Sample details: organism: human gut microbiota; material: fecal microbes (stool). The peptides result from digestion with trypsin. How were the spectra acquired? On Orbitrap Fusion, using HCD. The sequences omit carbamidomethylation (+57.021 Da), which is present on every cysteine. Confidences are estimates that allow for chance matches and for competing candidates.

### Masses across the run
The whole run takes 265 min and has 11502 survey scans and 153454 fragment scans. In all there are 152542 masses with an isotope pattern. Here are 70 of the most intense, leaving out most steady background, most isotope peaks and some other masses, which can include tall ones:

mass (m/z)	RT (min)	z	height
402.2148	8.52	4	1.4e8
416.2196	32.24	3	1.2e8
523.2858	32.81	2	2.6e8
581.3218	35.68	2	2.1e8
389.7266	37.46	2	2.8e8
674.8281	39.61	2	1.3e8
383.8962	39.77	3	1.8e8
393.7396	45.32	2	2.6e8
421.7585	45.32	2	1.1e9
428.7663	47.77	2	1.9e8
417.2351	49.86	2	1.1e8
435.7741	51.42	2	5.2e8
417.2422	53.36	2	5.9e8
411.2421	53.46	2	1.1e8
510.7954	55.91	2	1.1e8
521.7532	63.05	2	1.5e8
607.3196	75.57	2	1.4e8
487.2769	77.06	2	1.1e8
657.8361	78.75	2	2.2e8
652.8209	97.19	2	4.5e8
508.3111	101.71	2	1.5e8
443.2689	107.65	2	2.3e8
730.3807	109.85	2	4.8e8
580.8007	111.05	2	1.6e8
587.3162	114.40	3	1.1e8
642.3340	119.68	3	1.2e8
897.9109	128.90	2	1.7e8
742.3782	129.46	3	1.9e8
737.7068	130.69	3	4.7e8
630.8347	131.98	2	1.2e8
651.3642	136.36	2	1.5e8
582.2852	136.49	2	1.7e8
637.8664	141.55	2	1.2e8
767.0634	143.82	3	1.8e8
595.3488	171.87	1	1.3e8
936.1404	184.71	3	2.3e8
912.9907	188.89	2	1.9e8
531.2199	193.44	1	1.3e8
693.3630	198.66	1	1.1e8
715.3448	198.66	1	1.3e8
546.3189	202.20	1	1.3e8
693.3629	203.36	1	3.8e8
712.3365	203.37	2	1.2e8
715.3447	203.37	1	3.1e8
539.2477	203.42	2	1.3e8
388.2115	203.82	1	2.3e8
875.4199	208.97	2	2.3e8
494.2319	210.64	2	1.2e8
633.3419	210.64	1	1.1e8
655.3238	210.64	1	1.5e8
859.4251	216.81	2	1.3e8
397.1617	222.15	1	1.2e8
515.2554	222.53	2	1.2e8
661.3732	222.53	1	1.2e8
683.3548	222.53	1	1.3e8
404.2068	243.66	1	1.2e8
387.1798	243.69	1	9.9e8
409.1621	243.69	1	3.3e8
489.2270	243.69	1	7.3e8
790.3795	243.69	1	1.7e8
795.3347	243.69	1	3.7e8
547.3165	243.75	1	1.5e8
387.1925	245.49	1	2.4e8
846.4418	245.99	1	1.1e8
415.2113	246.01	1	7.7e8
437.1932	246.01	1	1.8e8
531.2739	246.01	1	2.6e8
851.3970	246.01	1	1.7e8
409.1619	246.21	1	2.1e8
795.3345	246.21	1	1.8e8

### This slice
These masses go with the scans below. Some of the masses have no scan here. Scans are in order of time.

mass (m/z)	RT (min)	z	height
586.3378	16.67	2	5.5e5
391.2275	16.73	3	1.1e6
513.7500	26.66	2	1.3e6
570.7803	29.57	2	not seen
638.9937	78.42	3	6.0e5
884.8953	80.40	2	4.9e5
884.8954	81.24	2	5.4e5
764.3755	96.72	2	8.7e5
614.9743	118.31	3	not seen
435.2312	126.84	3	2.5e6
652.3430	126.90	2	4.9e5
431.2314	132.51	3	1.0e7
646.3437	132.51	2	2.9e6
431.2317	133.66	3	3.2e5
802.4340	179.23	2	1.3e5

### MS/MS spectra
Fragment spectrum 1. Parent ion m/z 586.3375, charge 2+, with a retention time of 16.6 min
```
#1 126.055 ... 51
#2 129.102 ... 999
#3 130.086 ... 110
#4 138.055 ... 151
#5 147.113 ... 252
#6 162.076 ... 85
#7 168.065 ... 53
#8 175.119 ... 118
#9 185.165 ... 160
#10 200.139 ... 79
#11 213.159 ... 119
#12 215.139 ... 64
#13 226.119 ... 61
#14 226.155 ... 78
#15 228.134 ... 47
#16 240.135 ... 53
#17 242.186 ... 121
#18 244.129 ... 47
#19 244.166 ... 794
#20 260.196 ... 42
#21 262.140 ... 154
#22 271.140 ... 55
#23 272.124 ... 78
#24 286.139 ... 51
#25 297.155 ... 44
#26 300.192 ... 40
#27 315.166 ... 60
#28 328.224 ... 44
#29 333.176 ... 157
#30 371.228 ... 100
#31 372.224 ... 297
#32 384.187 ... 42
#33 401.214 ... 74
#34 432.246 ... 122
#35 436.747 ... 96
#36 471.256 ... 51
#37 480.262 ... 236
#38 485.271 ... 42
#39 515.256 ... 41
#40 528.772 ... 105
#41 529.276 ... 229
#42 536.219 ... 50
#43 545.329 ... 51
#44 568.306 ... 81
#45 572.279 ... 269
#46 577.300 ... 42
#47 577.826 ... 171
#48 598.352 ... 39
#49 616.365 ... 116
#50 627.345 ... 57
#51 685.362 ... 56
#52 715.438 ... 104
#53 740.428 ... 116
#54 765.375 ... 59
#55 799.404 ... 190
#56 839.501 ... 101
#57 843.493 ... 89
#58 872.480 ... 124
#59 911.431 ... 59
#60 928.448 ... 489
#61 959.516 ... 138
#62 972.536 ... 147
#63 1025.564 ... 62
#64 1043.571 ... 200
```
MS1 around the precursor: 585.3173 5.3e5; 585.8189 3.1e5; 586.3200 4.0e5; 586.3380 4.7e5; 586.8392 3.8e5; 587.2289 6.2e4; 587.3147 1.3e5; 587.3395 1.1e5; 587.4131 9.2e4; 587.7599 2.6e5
Peaks accounted for: y(1) at 147.113 | y(2) at 262.140 | y(3) at 333.176 | y(4) at 432.246 | y(5) at 545.329 | y(6) at 616.365 | y(7) at 715.438 | y(8) at 843.493 | y(9) at 972.536 | y(10) at 1043.571 | b(2) at 200.139 | b(6) at 627.345 | b(7) at 740.428 | b(8) at 839.501 | b(10) at 1025.564 | y(1)-H2O at 129.102 | y(1)-NH3 at 130.086 | y(2)-H2O at 244.129 | y(3)-H2O at 315.166 | y(6)-H2O at 598.352 | prec-NH3++ at 577.826 | VAD internal at 286.139
Putative peptide: KAEQVAIVADK
Conf.: confident, 99%

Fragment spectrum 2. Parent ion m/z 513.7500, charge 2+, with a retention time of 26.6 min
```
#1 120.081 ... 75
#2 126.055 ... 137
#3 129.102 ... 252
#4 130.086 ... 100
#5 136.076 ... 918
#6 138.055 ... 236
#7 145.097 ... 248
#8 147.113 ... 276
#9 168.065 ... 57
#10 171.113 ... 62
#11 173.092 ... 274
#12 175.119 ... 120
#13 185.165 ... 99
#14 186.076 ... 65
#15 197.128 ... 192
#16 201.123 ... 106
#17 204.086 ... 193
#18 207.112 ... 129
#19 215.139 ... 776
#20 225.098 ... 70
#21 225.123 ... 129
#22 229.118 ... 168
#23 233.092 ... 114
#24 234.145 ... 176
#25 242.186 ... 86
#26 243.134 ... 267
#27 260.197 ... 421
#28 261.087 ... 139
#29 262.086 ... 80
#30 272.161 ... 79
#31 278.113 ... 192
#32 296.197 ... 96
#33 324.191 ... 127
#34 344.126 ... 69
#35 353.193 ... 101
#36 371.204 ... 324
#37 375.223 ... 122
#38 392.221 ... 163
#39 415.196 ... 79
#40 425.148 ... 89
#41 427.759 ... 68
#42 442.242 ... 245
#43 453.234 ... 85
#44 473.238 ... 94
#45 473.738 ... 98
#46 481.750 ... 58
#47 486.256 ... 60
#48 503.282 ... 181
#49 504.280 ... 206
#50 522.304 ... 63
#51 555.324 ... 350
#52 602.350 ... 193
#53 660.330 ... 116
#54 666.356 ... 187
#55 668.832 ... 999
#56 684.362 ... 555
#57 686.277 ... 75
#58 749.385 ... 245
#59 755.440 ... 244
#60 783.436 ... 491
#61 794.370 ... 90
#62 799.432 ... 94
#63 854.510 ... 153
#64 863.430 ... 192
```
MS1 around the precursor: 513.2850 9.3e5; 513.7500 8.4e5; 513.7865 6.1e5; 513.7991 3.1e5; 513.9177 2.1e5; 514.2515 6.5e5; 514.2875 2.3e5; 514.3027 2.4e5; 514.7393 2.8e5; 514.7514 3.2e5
Peaks accounted for: y(1) at 147.113 | y(2) at 260.197 | y(3) at 375.223 | y(4) at 503.282 | y(5) at 602.350 | y(6) at 749.385 | y(7) at 863.430 | b(2) at 278.113 | b(3) at 425.148 | y(1)-H2O at 129.102 | y(1)-NH3 at 130.086 | y(2)-H2O at 242.186 | y(4)-NH3 at 486.256 | y(7)-CH4SO at 799.432 | b(2)-NH3 at 261.087 | prec-CH4SO++ at 481.750 | imm. Y at 136.076
Putative peptide: YNM(+15.99)VQDLK
Conf.: confident, 99%

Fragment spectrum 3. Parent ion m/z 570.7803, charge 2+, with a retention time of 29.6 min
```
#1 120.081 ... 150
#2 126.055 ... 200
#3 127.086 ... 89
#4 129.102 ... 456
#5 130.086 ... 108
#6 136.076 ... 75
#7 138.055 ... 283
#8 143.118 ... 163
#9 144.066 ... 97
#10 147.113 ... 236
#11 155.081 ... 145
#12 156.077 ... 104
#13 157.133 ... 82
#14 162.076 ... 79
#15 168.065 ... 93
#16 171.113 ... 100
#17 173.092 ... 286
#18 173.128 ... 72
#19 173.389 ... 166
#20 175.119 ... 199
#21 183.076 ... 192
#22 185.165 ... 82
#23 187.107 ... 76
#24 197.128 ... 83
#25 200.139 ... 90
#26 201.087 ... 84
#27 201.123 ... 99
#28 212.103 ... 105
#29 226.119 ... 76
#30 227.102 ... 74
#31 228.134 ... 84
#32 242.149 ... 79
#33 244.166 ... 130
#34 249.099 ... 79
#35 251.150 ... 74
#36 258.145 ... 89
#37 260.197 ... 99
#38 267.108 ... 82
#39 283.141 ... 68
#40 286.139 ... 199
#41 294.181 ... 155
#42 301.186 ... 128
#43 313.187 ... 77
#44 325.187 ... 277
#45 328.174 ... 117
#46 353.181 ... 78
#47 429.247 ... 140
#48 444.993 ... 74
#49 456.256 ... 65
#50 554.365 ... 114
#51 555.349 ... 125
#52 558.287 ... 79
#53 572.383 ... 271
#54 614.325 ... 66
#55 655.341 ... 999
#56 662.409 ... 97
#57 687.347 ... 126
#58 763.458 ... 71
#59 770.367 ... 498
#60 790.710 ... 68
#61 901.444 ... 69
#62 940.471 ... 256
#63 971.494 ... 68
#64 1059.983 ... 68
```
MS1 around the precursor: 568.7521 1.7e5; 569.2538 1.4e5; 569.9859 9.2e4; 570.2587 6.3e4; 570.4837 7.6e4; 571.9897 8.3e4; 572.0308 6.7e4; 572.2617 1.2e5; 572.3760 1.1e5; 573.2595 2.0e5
Peaks accounted for: y(1) at 147.113 | y(2) at 244.166 | y(3) at 301.186 | y(4) at 429.247 | y(5) at 558.287 | y(6) at 655.341 | y(6)++ at 328.174 | y(7) at 770.367 | y(9) at 940.471 | b(2) at 201.087 | y(1)-H2O at 129.102 | y(1)-NH3 at 130.086 | b(2)-H2O at 183.076 | b(4)-H2O at 353.181 | a(2) at 173.092 | AGL internal at 242.149 | QGP internal at 283.141 | GLD internal at 286.139
Putative peptide: EAGLDPEQGPK
Conf.: confident, 99%

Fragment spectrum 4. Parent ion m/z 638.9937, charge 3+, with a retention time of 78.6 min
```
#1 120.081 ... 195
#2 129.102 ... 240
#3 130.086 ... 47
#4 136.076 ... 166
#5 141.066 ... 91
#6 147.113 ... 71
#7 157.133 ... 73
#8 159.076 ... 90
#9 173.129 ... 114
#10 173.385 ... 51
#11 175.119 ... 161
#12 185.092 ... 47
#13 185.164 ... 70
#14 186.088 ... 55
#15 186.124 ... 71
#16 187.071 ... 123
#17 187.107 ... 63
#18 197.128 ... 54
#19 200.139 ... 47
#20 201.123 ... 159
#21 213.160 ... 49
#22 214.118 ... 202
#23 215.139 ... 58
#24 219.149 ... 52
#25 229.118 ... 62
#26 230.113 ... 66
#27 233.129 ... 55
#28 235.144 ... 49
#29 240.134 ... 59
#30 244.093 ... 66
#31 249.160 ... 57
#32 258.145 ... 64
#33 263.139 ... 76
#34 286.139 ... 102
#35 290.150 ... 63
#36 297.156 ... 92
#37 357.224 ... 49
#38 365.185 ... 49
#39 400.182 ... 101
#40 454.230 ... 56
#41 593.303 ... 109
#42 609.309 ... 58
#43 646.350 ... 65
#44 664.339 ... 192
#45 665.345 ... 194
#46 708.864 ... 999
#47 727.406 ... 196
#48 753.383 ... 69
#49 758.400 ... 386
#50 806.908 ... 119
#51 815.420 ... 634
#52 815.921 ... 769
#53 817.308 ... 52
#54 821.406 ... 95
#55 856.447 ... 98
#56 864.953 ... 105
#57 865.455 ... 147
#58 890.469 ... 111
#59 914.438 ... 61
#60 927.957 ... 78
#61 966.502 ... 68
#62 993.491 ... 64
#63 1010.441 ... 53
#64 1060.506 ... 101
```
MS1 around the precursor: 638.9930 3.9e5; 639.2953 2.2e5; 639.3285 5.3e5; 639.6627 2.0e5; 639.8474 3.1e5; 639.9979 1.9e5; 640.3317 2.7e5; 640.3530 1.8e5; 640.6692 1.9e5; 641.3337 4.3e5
Peaks accounted for: y(1) at 175.119 | y(5) at 593.303 | y(5)++ at 297.156 | y(6) at 664.339 | y(10) at 1060.506 | y(12)++ at 665.345 | y(13)++ at 708.864 | y(14)++ at 758.400 | y(15)++ at 815.420 | y(16)++ at 864.953 | b(2) at 187.071 | b(3) at 286.139 | b(4) at 400.182 | y(15)-NH3++ at 806.908 | y(16)-NH3++ at 856.447 | a(2) at 159.076 | a(3) at 258.145 | SL-CO internal at 173.129 | PS internal at 185.092 | VN-CO internal at 186.124 | VS internal at 187.107 | SL internal at 201.123 | VN internal at 214.118 | SLR internal at 357.224 | imm. Y at 136.076 | y(15)++ isotope at 815.921 | y(16)++ isotope at 865.455
Putative peptide: ADVNVSLRPSPDAPYGTR
Conf.: confident, 99%

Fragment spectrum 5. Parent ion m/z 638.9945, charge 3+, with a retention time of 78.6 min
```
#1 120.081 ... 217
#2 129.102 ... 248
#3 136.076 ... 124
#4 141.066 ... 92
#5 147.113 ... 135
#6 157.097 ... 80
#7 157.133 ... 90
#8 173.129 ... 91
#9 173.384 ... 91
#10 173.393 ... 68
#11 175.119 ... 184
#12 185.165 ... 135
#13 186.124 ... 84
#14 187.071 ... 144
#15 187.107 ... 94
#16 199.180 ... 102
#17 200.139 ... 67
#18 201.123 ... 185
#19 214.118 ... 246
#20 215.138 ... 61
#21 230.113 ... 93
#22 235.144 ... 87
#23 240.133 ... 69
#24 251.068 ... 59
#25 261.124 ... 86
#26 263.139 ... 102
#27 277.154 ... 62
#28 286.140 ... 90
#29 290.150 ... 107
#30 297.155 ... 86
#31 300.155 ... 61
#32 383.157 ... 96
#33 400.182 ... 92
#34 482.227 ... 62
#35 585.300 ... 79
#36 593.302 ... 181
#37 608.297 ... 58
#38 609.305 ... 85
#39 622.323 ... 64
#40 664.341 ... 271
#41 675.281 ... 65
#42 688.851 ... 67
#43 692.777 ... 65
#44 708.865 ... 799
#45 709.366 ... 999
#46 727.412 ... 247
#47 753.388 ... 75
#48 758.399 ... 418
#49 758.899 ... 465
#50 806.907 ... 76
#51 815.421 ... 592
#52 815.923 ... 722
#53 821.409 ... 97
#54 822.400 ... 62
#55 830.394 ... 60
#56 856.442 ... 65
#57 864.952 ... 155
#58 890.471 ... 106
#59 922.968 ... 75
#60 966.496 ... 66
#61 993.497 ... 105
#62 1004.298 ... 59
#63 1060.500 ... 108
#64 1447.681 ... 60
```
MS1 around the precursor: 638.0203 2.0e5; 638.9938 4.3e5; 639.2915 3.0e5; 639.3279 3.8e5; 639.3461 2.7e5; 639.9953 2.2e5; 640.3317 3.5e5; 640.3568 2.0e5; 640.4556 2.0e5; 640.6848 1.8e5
The same precursor as scan 4 and at about the same time. The peaks in common include scan 4's y(5), y(5)++, y(6), y(10), y(13)++, y(14)++, y(15)++ and y(16)++.
Peaks accounted for: y(1) at 175.119 | y(5) at 593.302 | y(5)++ at 297.155 | y(6) at 664.341 | y(9)++ at 482.227 | y(10) at 1060.500 | y(13)++ at 708.865 | y(14)++ at 758.399 | y(15)++ at 815.421 | y(16)++ at 864.952 | b(2) at 187.071 | b(3) at 286.140 | b(4) at 400.182 | y(15)-NH3++ at 806.907 | y(16)-NH3++ at 856.442 | b(4)-NH3 at 383.157 | imm. Y at 136.076 | y(13)++ isotope at 709.366 | y(14)++ isotope at 758.899 | y(15)++ isotope at 815.923
Putative peptide: ADVNVSLRPSPDAPYGTR
Conf.: confident, 99%

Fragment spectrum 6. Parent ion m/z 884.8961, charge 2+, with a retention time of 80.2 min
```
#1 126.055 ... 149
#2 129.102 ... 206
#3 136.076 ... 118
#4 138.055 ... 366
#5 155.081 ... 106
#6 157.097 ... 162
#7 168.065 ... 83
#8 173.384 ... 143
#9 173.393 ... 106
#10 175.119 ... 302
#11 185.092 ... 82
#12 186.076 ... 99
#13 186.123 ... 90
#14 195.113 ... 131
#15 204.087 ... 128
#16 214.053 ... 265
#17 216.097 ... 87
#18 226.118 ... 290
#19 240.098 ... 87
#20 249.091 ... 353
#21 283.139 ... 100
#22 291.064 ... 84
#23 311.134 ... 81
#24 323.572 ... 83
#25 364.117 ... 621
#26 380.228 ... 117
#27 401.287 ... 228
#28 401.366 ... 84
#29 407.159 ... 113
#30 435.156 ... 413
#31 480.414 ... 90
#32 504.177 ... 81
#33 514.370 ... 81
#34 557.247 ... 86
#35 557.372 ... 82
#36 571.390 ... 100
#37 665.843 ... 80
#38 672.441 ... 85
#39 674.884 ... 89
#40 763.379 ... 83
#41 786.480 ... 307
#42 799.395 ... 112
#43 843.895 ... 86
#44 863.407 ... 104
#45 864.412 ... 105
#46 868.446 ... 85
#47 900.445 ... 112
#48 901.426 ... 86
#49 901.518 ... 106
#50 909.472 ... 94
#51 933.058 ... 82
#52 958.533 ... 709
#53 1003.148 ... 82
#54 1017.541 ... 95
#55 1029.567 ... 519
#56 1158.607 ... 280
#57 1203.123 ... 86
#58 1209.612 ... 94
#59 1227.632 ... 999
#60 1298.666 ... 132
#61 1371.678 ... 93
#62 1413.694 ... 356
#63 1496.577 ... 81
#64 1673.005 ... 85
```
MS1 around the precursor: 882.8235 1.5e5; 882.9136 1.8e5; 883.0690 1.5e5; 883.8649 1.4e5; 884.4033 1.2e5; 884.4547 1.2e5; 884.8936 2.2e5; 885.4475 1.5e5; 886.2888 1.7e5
Peaks accounted for: y(1) at 175.119 | y(3) at 401.287 | y(4) at 514.370 | y(5) at 571.390 | y(6) at 672.441 | y(7) at 786.480 | y(8) at 901.518 | y(9) at 958.533 | y(10) at 1029.567 | y(11) at 1158.607 | b(2) at 249.091 | b(3) at 364.117 | b(2)-CH4SO at 185.092
Putative peptide: TM(+15.99)DSCEAGDNTGLLLR
Conf.: confident, 99%

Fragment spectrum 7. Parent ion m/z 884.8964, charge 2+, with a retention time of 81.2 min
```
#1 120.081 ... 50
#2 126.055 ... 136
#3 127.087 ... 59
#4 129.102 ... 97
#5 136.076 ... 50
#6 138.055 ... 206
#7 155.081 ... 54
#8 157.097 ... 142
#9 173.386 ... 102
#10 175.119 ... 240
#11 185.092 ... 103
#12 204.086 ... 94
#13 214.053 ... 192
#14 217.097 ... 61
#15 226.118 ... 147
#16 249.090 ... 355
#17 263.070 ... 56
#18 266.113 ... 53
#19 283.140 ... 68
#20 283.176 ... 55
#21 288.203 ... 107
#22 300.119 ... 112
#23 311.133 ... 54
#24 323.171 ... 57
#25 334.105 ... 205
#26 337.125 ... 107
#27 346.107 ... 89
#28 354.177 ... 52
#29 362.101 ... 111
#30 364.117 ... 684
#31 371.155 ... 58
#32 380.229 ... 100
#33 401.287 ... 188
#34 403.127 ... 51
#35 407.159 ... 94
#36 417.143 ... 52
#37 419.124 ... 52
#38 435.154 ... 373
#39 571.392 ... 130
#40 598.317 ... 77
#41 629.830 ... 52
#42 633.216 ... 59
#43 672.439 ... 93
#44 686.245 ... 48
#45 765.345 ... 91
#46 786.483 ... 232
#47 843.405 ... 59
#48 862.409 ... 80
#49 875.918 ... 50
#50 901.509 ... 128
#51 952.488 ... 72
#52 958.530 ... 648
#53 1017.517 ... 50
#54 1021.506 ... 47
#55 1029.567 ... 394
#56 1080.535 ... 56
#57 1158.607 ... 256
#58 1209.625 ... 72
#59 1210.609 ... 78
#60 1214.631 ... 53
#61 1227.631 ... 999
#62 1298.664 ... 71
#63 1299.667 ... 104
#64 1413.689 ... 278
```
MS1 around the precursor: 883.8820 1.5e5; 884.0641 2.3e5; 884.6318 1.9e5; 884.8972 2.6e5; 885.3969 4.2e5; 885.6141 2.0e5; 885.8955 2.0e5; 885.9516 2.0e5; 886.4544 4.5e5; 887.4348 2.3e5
The same precursor as scan 6. Recurring here: that scan's y(3), y(5), y(6), y(7), y(8), y(9), y(10) and y(11).
Peaks accounted for: y(1) at 175.119 | y(2) at 288.203 | y(3) at 401.287 | y(5) at 571.392 | y(6) at 672.439 | y(7) at 786.483 | y(8) at 901.509 | y(9) at 958.530 | y(10) at 1029.567 | y(11) at 1158.607 | b(2) at 249.090 | b(3) at 364.117 | b(2)-CH4SO at 185.092 | b(3)-CH4SO at 300.119 | b(3)-H2O at 346.107
Putative peptide: TM(+15.99)DSCEAGDNTGLLLR
Conf.: confident, 99%

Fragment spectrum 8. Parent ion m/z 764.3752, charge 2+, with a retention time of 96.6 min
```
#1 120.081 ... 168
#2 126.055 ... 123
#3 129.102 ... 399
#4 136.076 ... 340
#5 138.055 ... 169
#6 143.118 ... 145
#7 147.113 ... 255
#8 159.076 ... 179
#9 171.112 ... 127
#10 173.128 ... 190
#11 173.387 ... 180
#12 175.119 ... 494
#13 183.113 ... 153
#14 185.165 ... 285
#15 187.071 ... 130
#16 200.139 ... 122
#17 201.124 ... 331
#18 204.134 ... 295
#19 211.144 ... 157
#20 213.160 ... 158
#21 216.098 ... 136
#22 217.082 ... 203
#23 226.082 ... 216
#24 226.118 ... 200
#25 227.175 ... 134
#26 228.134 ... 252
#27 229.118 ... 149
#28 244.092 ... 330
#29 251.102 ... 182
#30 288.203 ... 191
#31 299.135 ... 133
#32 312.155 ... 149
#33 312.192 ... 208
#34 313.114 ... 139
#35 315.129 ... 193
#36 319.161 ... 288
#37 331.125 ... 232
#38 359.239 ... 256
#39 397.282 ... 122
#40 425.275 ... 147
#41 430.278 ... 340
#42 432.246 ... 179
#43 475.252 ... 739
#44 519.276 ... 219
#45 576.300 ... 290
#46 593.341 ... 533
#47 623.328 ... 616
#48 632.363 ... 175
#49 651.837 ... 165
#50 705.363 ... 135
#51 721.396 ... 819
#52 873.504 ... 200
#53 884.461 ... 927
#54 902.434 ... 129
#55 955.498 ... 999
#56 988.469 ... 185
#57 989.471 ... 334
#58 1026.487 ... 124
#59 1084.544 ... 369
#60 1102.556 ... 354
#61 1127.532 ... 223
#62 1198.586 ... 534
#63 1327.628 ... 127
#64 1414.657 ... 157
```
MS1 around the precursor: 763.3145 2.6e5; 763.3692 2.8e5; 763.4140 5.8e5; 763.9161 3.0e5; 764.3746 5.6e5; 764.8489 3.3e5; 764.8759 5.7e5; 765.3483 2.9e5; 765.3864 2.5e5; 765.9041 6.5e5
Peaks accounted for: y(1) at 175.119 | y(2) at 288.203 | y(3) at 359.239 | y(4) at 430.278 | y(5) at 593.341 | y(6) at 721.396 | y(7) at 884.461 | y(8) at 955.498 | y(9) at 1084.544 | y(10) at 1198.586 | y(11) at 1327.628 | y(12) at 1414.657 | b(2) at 201.124 | b(2)-H2O at 183.113 | b(3)-H2O at 312.155 | a(2) at 173.128 | EN-CO internal at 216.098 | SE internal at 217.082 | EN-H2O internal at 226.082 | EN internal at 244.092 | SEN-H2O internal at 313.114 | NEA internal at 315.129 | SEN internal at 331.125 | imm. Y at 136.076
Putative peptide: ISENEAYQYAAIR
Conf.: confident, 99%

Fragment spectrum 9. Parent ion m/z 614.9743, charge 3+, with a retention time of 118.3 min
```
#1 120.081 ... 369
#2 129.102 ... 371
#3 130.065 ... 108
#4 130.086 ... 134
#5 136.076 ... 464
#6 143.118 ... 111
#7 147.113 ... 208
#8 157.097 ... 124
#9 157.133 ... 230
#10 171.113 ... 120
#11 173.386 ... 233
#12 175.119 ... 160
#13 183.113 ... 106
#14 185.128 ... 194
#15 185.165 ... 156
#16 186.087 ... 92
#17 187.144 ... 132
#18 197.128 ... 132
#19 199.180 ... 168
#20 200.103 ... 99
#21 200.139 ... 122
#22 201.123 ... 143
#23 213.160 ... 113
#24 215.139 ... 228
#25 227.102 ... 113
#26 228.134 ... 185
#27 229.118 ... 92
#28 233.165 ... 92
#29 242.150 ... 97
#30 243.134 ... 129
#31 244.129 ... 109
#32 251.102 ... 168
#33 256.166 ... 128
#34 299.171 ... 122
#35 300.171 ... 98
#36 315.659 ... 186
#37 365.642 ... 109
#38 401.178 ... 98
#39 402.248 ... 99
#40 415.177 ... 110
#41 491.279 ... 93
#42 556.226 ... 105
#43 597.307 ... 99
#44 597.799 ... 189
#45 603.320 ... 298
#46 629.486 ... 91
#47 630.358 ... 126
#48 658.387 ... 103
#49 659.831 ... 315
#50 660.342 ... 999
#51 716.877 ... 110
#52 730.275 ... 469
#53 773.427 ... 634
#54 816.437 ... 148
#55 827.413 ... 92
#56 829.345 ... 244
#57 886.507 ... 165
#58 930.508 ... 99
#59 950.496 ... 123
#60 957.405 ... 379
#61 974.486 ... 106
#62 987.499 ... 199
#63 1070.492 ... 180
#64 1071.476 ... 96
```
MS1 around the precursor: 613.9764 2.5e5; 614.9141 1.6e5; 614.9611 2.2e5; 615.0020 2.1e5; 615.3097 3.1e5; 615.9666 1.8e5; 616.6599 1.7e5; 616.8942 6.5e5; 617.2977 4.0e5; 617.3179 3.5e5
Peaks accounted for: y(1) at 175.119 | y(6) at 603.320 | y(7) at 660.342 | y(8) at 773.427 | y(9) at 886.507 | y(14)++ at 716.877 | b(7) at 730.275 | b(7)++ at 365.642 | b(8) at 829.345 | b(8)++ at 415.177 | b(9) at 957.405 | b(10) at 1070.492 | IGG internal at 228.134 | imm. F at 120.081
Putative peptide: HDSAFDGVQIIGGNVGTR
Conf.: probable, 90%

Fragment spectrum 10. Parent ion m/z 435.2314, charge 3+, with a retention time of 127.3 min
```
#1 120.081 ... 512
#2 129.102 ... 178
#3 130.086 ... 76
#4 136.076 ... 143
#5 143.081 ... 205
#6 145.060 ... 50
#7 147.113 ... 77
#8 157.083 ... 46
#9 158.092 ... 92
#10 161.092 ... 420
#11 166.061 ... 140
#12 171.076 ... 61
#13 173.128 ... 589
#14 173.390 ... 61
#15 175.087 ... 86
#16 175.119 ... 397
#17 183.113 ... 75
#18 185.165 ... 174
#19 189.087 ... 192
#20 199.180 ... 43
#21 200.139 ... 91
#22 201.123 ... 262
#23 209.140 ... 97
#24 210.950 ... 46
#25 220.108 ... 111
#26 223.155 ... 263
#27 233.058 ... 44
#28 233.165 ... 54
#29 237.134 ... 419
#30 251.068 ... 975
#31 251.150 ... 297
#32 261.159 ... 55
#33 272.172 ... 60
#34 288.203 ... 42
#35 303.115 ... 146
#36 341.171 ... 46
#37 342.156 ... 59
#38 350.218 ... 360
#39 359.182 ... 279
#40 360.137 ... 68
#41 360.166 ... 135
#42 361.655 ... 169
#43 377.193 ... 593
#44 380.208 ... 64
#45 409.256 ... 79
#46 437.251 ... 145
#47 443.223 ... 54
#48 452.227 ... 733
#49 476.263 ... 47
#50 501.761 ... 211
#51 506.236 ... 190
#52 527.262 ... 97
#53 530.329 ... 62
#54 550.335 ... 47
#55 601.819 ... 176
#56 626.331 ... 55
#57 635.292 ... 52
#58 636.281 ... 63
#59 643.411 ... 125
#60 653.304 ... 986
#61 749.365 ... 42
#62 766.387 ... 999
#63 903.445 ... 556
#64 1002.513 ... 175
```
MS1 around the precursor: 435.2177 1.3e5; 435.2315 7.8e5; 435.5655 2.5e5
Peaks accounted for: y(1) at 175.119 | y(2) at 377.193 | y(3) at 506.236 | y(4) at 653.304 | y(5) at 766.387 | y(6) at 903.445 | y(6)++ at 452.227 | y(7) at 1002.513 | y(7)++ at 501.761 | y(9)++ at 601.819 | b(2) at 189.087 | y(1)-NH3 at 158.092 | y(2)-H2O at 359.182 | y(2)-NH3 at 360.166 | y(4)-H2O at 635.292 | y(4)-NH3 at 636.281 | y(5)-NH3 at 749.365 | y(6)-H2O++ at 443.223 | b(2)-H2O at 171.076 | a(2) at 161.092 | SI-CO internal at 173.128 | SI-H2O internal at 183.113 | SI internal at 201.123 | VH-CO internal at 209.140 | HL-CO internal at 223.155 | LF-CO internal at 233.165 | VH internal at 237.134 | HL internal at 251.150 | LF internal at 261.159 | IVH internal at 350.218 | SIVH internal at 437.251 | HLFE internal at 527.262 | imm. F at 120.081
Putative peptide: TSIVHLFEW(+15.99)R
Conf.: probable, 90%

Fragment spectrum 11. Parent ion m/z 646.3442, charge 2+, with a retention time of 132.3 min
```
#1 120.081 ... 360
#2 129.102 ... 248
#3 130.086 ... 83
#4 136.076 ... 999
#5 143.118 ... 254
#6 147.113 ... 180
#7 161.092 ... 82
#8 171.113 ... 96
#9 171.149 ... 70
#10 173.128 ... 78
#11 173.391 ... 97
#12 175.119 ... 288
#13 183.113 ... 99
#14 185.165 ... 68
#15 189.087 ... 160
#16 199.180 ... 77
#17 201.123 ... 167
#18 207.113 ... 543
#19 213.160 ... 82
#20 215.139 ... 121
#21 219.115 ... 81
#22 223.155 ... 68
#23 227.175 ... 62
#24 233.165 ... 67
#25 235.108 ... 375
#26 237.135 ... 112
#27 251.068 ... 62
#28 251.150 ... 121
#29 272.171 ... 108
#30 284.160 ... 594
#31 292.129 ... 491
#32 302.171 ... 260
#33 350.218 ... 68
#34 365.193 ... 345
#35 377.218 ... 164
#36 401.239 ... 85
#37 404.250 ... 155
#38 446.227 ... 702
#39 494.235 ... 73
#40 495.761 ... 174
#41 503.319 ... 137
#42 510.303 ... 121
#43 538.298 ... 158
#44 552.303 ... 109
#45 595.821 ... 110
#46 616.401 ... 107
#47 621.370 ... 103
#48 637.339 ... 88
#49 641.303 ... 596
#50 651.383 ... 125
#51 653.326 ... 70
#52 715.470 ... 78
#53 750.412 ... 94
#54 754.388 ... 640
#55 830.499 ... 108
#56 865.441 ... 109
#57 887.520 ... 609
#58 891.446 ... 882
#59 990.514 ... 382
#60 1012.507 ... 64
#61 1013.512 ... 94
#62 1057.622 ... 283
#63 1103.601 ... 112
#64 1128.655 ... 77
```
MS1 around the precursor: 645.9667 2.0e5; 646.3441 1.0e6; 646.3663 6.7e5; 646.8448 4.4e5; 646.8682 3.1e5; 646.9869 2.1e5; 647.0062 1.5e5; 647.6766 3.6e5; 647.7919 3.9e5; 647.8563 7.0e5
Relative to scan 10, the neutral mass is about 12.00 Da lighter. Recurring here: that scan's b(2) and y(1). Moved by the same mass: that scan's y(2) to 365.193, y(3) to 494.235, y(4) to 641.303, y(5) to 754.388, y(6) to 891.446.
Peaks accounted for: y(1) at 175.119 | y(2) at 365.193 | y(3) at 494.235 | y(4) at 641.303 | y(5) at 754.388 | y(6) at 891.446 | y(6)++ at 446.227 | y(7) at 990.514 | y(7)++ at 495.761 | y(8) at 1103.601 | y(8)++ at 552.303 | y(9)++ at 595.821 | b(2) at 189.087 | b(3) at 302.171 | b(4) at 401.239 | b(5) at 538.298 | b(6) at 651.383 | b(3)-H2O at 284.160 | a(2) at 161.092 | a(5) at 510.303 | prec-H2O++ at 637.339 | SI-CO internal at 173.128 | SI-H2O internal at 183.113 | IV-CO internal at 185.165 | SI internal at 201.123 | IV internal at 213.160 | HL-CO internal at 223.155 | VH internal at 237.135 | HL internal at 251.150 | IVH internal at 350.218 | imm. F at 120.081
Putative peptide: TSIVHLFEW(+3.99)R
Conf.: probable, 90%

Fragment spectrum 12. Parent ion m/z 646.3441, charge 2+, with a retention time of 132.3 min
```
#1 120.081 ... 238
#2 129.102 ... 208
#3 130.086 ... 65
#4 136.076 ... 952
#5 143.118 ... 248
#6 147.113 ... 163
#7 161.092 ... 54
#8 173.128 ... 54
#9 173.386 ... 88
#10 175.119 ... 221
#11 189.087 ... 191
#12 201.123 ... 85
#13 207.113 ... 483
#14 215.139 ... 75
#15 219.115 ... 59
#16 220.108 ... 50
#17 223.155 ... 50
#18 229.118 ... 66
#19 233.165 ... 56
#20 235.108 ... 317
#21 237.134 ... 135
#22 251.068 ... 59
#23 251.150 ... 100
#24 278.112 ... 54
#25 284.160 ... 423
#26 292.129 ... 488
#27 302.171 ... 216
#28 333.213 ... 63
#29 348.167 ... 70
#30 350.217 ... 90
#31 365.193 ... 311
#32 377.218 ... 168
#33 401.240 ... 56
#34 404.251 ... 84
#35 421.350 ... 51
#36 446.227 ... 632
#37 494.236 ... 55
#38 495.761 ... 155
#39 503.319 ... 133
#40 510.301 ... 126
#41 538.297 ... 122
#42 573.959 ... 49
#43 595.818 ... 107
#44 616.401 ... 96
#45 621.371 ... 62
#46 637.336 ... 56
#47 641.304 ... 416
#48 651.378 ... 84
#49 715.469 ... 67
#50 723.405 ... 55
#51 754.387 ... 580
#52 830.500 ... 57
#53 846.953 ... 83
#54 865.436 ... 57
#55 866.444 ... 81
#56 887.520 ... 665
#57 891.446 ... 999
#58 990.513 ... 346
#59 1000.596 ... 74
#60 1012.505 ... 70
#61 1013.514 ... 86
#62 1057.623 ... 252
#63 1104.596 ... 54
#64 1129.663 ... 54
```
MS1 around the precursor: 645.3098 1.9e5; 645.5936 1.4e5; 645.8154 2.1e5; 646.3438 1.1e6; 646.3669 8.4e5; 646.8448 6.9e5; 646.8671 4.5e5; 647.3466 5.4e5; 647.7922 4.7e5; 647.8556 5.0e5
The same precursor as scan 11 and at about the same time. The peaks in common include scan 11's y(3), y(4), y(5), y(6), y(6)++, y(7), y(7)++ and y(9)++.
Peaks accounted for: y(1) at 175.119 | y(2) at 365.193 | y(3) at 494.236 | y(4) at 641.304 | y(5) at 754.387 | y(6) at 891.446 | y(6)++ at 446.227 | y(7) at 990.513 | y(7)++ at 495.761 | y(9)++ at 595.818 | b(2) at 189.087 | b(3) at 302.171 | b(4) at 401.240 | b(5) at 538.297 | b(6) at 651.378 | y(2)-NH3 at 348.167 | b(3)-H2O at 284.160 | a(2) at 161.092 | a(5) at 510.301 | prec-H2O++ at 637.336 | SI-CO internal at 173.128 | SI internal at 201.123 | HL-CO internal at 223.155 | VH internal at 237.134 | HL internal at 251.150 | IVH internal at 350.217 | imm. F at 120.081
Putative peptide: TSIVHLFEW(+3.99)R
Conf.: probable, 90%

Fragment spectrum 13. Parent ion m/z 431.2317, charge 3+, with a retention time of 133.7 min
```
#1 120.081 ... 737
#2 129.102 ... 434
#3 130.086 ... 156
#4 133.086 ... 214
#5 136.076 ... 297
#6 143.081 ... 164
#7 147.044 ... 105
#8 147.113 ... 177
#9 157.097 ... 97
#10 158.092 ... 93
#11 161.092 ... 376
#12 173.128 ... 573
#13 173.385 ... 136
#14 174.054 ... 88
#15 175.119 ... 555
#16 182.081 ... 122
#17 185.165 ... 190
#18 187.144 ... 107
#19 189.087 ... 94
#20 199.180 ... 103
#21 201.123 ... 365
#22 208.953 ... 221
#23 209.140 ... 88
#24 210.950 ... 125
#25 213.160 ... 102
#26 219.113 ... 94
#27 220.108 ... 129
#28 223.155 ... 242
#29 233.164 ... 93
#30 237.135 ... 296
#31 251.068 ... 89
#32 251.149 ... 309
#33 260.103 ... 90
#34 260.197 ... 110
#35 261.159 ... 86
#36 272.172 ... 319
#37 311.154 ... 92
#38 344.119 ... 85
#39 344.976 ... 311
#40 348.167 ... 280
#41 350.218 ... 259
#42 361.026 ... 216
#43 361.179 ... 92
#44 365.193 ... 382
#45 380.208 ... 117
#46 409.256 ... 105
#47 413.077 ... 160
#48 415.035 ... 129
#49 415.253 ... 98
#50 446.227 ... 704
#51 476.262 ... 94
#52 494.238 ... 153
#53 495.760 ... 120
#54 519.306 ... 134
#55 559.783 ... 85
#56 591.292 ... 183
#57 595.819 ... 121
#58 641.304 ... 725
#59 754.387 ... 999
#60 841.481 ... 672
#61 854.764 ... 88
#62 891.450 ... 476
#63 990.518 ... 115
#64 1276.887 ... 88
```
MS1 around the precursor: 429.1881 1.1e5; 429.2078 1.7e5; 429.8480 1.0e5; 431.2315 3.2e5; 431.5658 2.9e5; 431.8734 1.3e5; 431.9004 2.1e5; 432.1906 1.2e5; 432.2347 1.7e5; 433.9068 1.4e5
The same neutral mass as scan 12, at another charge. Recurring here: scan 12's y(3), y(4), y(5), y(6), y(6)++, y(7), y(7)++ and y(9)++.
Peaks accounted for: y(1) at 175.119 | y(2) at 365.193 | y(3) at 494.238 | y(4) at 641.304 | y(5) at 754.387 | y(6) at 891.450 | y(6)++ at 446.227 | y(7) at 990.518 | y(7)++ at 495.760 | y(9)++ at 595.819 | b(2) at 189.087 | y(1)-NH3 at 158.092 | y(2)-NH3 at 348.167 | a(2) at 161.092 | SI-CO internal at 173.128 | IV-CO internal at 185.165 | SI internal at 201.123 | VH-CO internal at 209.140 | IV internal at 213.160 | HL-CO internal at 223.155 | LF-CO internal at 233.164 | VH internal at 237.135 | HL internal at 251.149 | LF internal at 261.159 | IVH internal at 350.218 | imm. F at 120.081
Putative peptide: TSIVHLFEW(+3.99)R
Conf.: probable, 90%

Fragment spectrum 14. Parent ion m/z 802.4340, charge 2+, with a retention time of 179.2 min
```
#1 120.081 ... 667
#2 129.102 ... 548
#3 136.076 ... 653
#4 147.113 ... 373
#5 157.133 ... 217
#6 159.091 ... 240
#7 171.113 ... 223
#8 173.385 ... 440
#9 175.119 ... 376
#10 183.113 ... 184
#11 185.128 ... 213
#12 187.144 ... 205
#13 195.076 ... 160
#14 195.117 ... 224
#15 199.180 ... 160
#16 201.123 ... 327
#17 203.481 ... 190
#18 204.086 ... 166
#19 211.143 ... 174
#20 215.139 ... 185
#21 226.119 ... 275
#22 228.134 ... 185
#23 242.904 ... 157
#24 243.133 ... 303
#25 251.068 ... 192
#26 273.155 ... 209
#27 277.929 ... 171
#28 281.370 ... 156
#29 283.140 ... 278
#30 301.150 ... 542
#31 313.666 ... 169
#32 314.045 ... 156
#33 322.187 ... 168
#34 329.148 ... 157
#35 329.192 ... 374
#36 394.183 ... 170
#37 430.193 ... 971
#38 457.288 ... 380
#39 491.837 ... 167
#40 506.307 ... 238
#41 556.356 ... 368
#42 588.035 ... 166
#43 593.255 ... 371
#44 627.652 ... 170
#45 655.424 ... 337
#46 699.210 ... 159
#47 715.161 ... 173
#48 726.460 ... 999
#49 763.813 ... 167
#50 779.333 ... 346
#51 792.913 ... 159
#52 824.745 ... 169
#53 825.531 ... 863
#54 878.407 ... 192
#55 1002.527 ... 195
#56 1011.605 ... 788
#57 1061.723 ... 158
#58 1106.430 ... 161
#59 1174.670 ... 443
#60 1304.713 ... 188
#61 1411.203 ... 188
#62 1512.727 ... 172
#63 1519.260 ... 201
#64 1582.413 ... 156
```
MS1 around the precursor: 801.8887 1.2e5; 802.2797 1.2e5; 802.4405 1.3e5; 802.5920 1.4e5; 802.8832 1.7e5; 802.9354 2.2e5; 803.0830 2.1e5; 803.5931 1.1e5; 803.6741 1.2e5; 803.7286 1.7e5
Peaks accounted for: y(1) at 175.119 | y(3) at 329.192 | y(4) at 457.288 | y(5) at 556.356 | y(6) at 655.424 | y(7) at 726.460 | y(8) at 825.531 | y(9) at 1011.605 | y(9)++ at 506.307 | y(10) at 1174.670 | b(3) at 301.150 | b(4) at 430.193 | b(5) at 593.255 | b(6) at 779.333 | b(7) at 878.407 | b(3)-H2O at 283.140 | a(3) at 273.155 | VA internal at 171.113 | SL-H2O internal at 183.113 | SL internal at 201.123 | LE-CO internal at 215.139 | LE internal at 243.133 | imm. Y at 136.076 | imm. W at 159.091
Putative peptide: (+43.01)-GSLEYWVAVVKPGR
Conf.: probable, 90%

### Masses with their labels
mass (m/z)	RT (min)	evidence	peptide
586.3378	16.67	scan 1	KAEQVAIVADK
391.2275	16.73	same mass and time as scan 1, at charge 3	KAEQVAIVADK
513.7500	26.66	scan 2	YNM(+15.99)VQDLK
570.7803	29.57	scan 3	EAGLDPEQGPK
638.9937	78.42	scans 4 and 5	ADVNVSLRPSPDAPYGTR
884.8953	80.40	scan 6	TM(+15.99)DSCEAGDNTGLLLR
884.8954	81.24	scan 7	TM(+15.99)DSCEAGDNTGLLLR
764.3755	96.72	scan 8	ISENEAYQYAAIR
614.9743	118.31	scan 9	HDSAFDGVQIIGGNVGTR
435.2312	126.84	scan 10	TSIVHLFEW(+15.99)R
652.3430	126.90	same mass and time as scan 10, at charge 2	TSIVHLFEW(+15.99)R
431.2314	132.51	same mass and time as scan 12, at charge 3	TSIVHLFEW(+3.99)R
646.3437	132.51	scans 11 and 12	TSIVHLFEW(+3.99)R
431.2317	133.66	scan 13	TSIVHLFEW(+3.99)R
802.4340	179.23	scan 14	(+43.01)-GSLEYWVAVVKPGR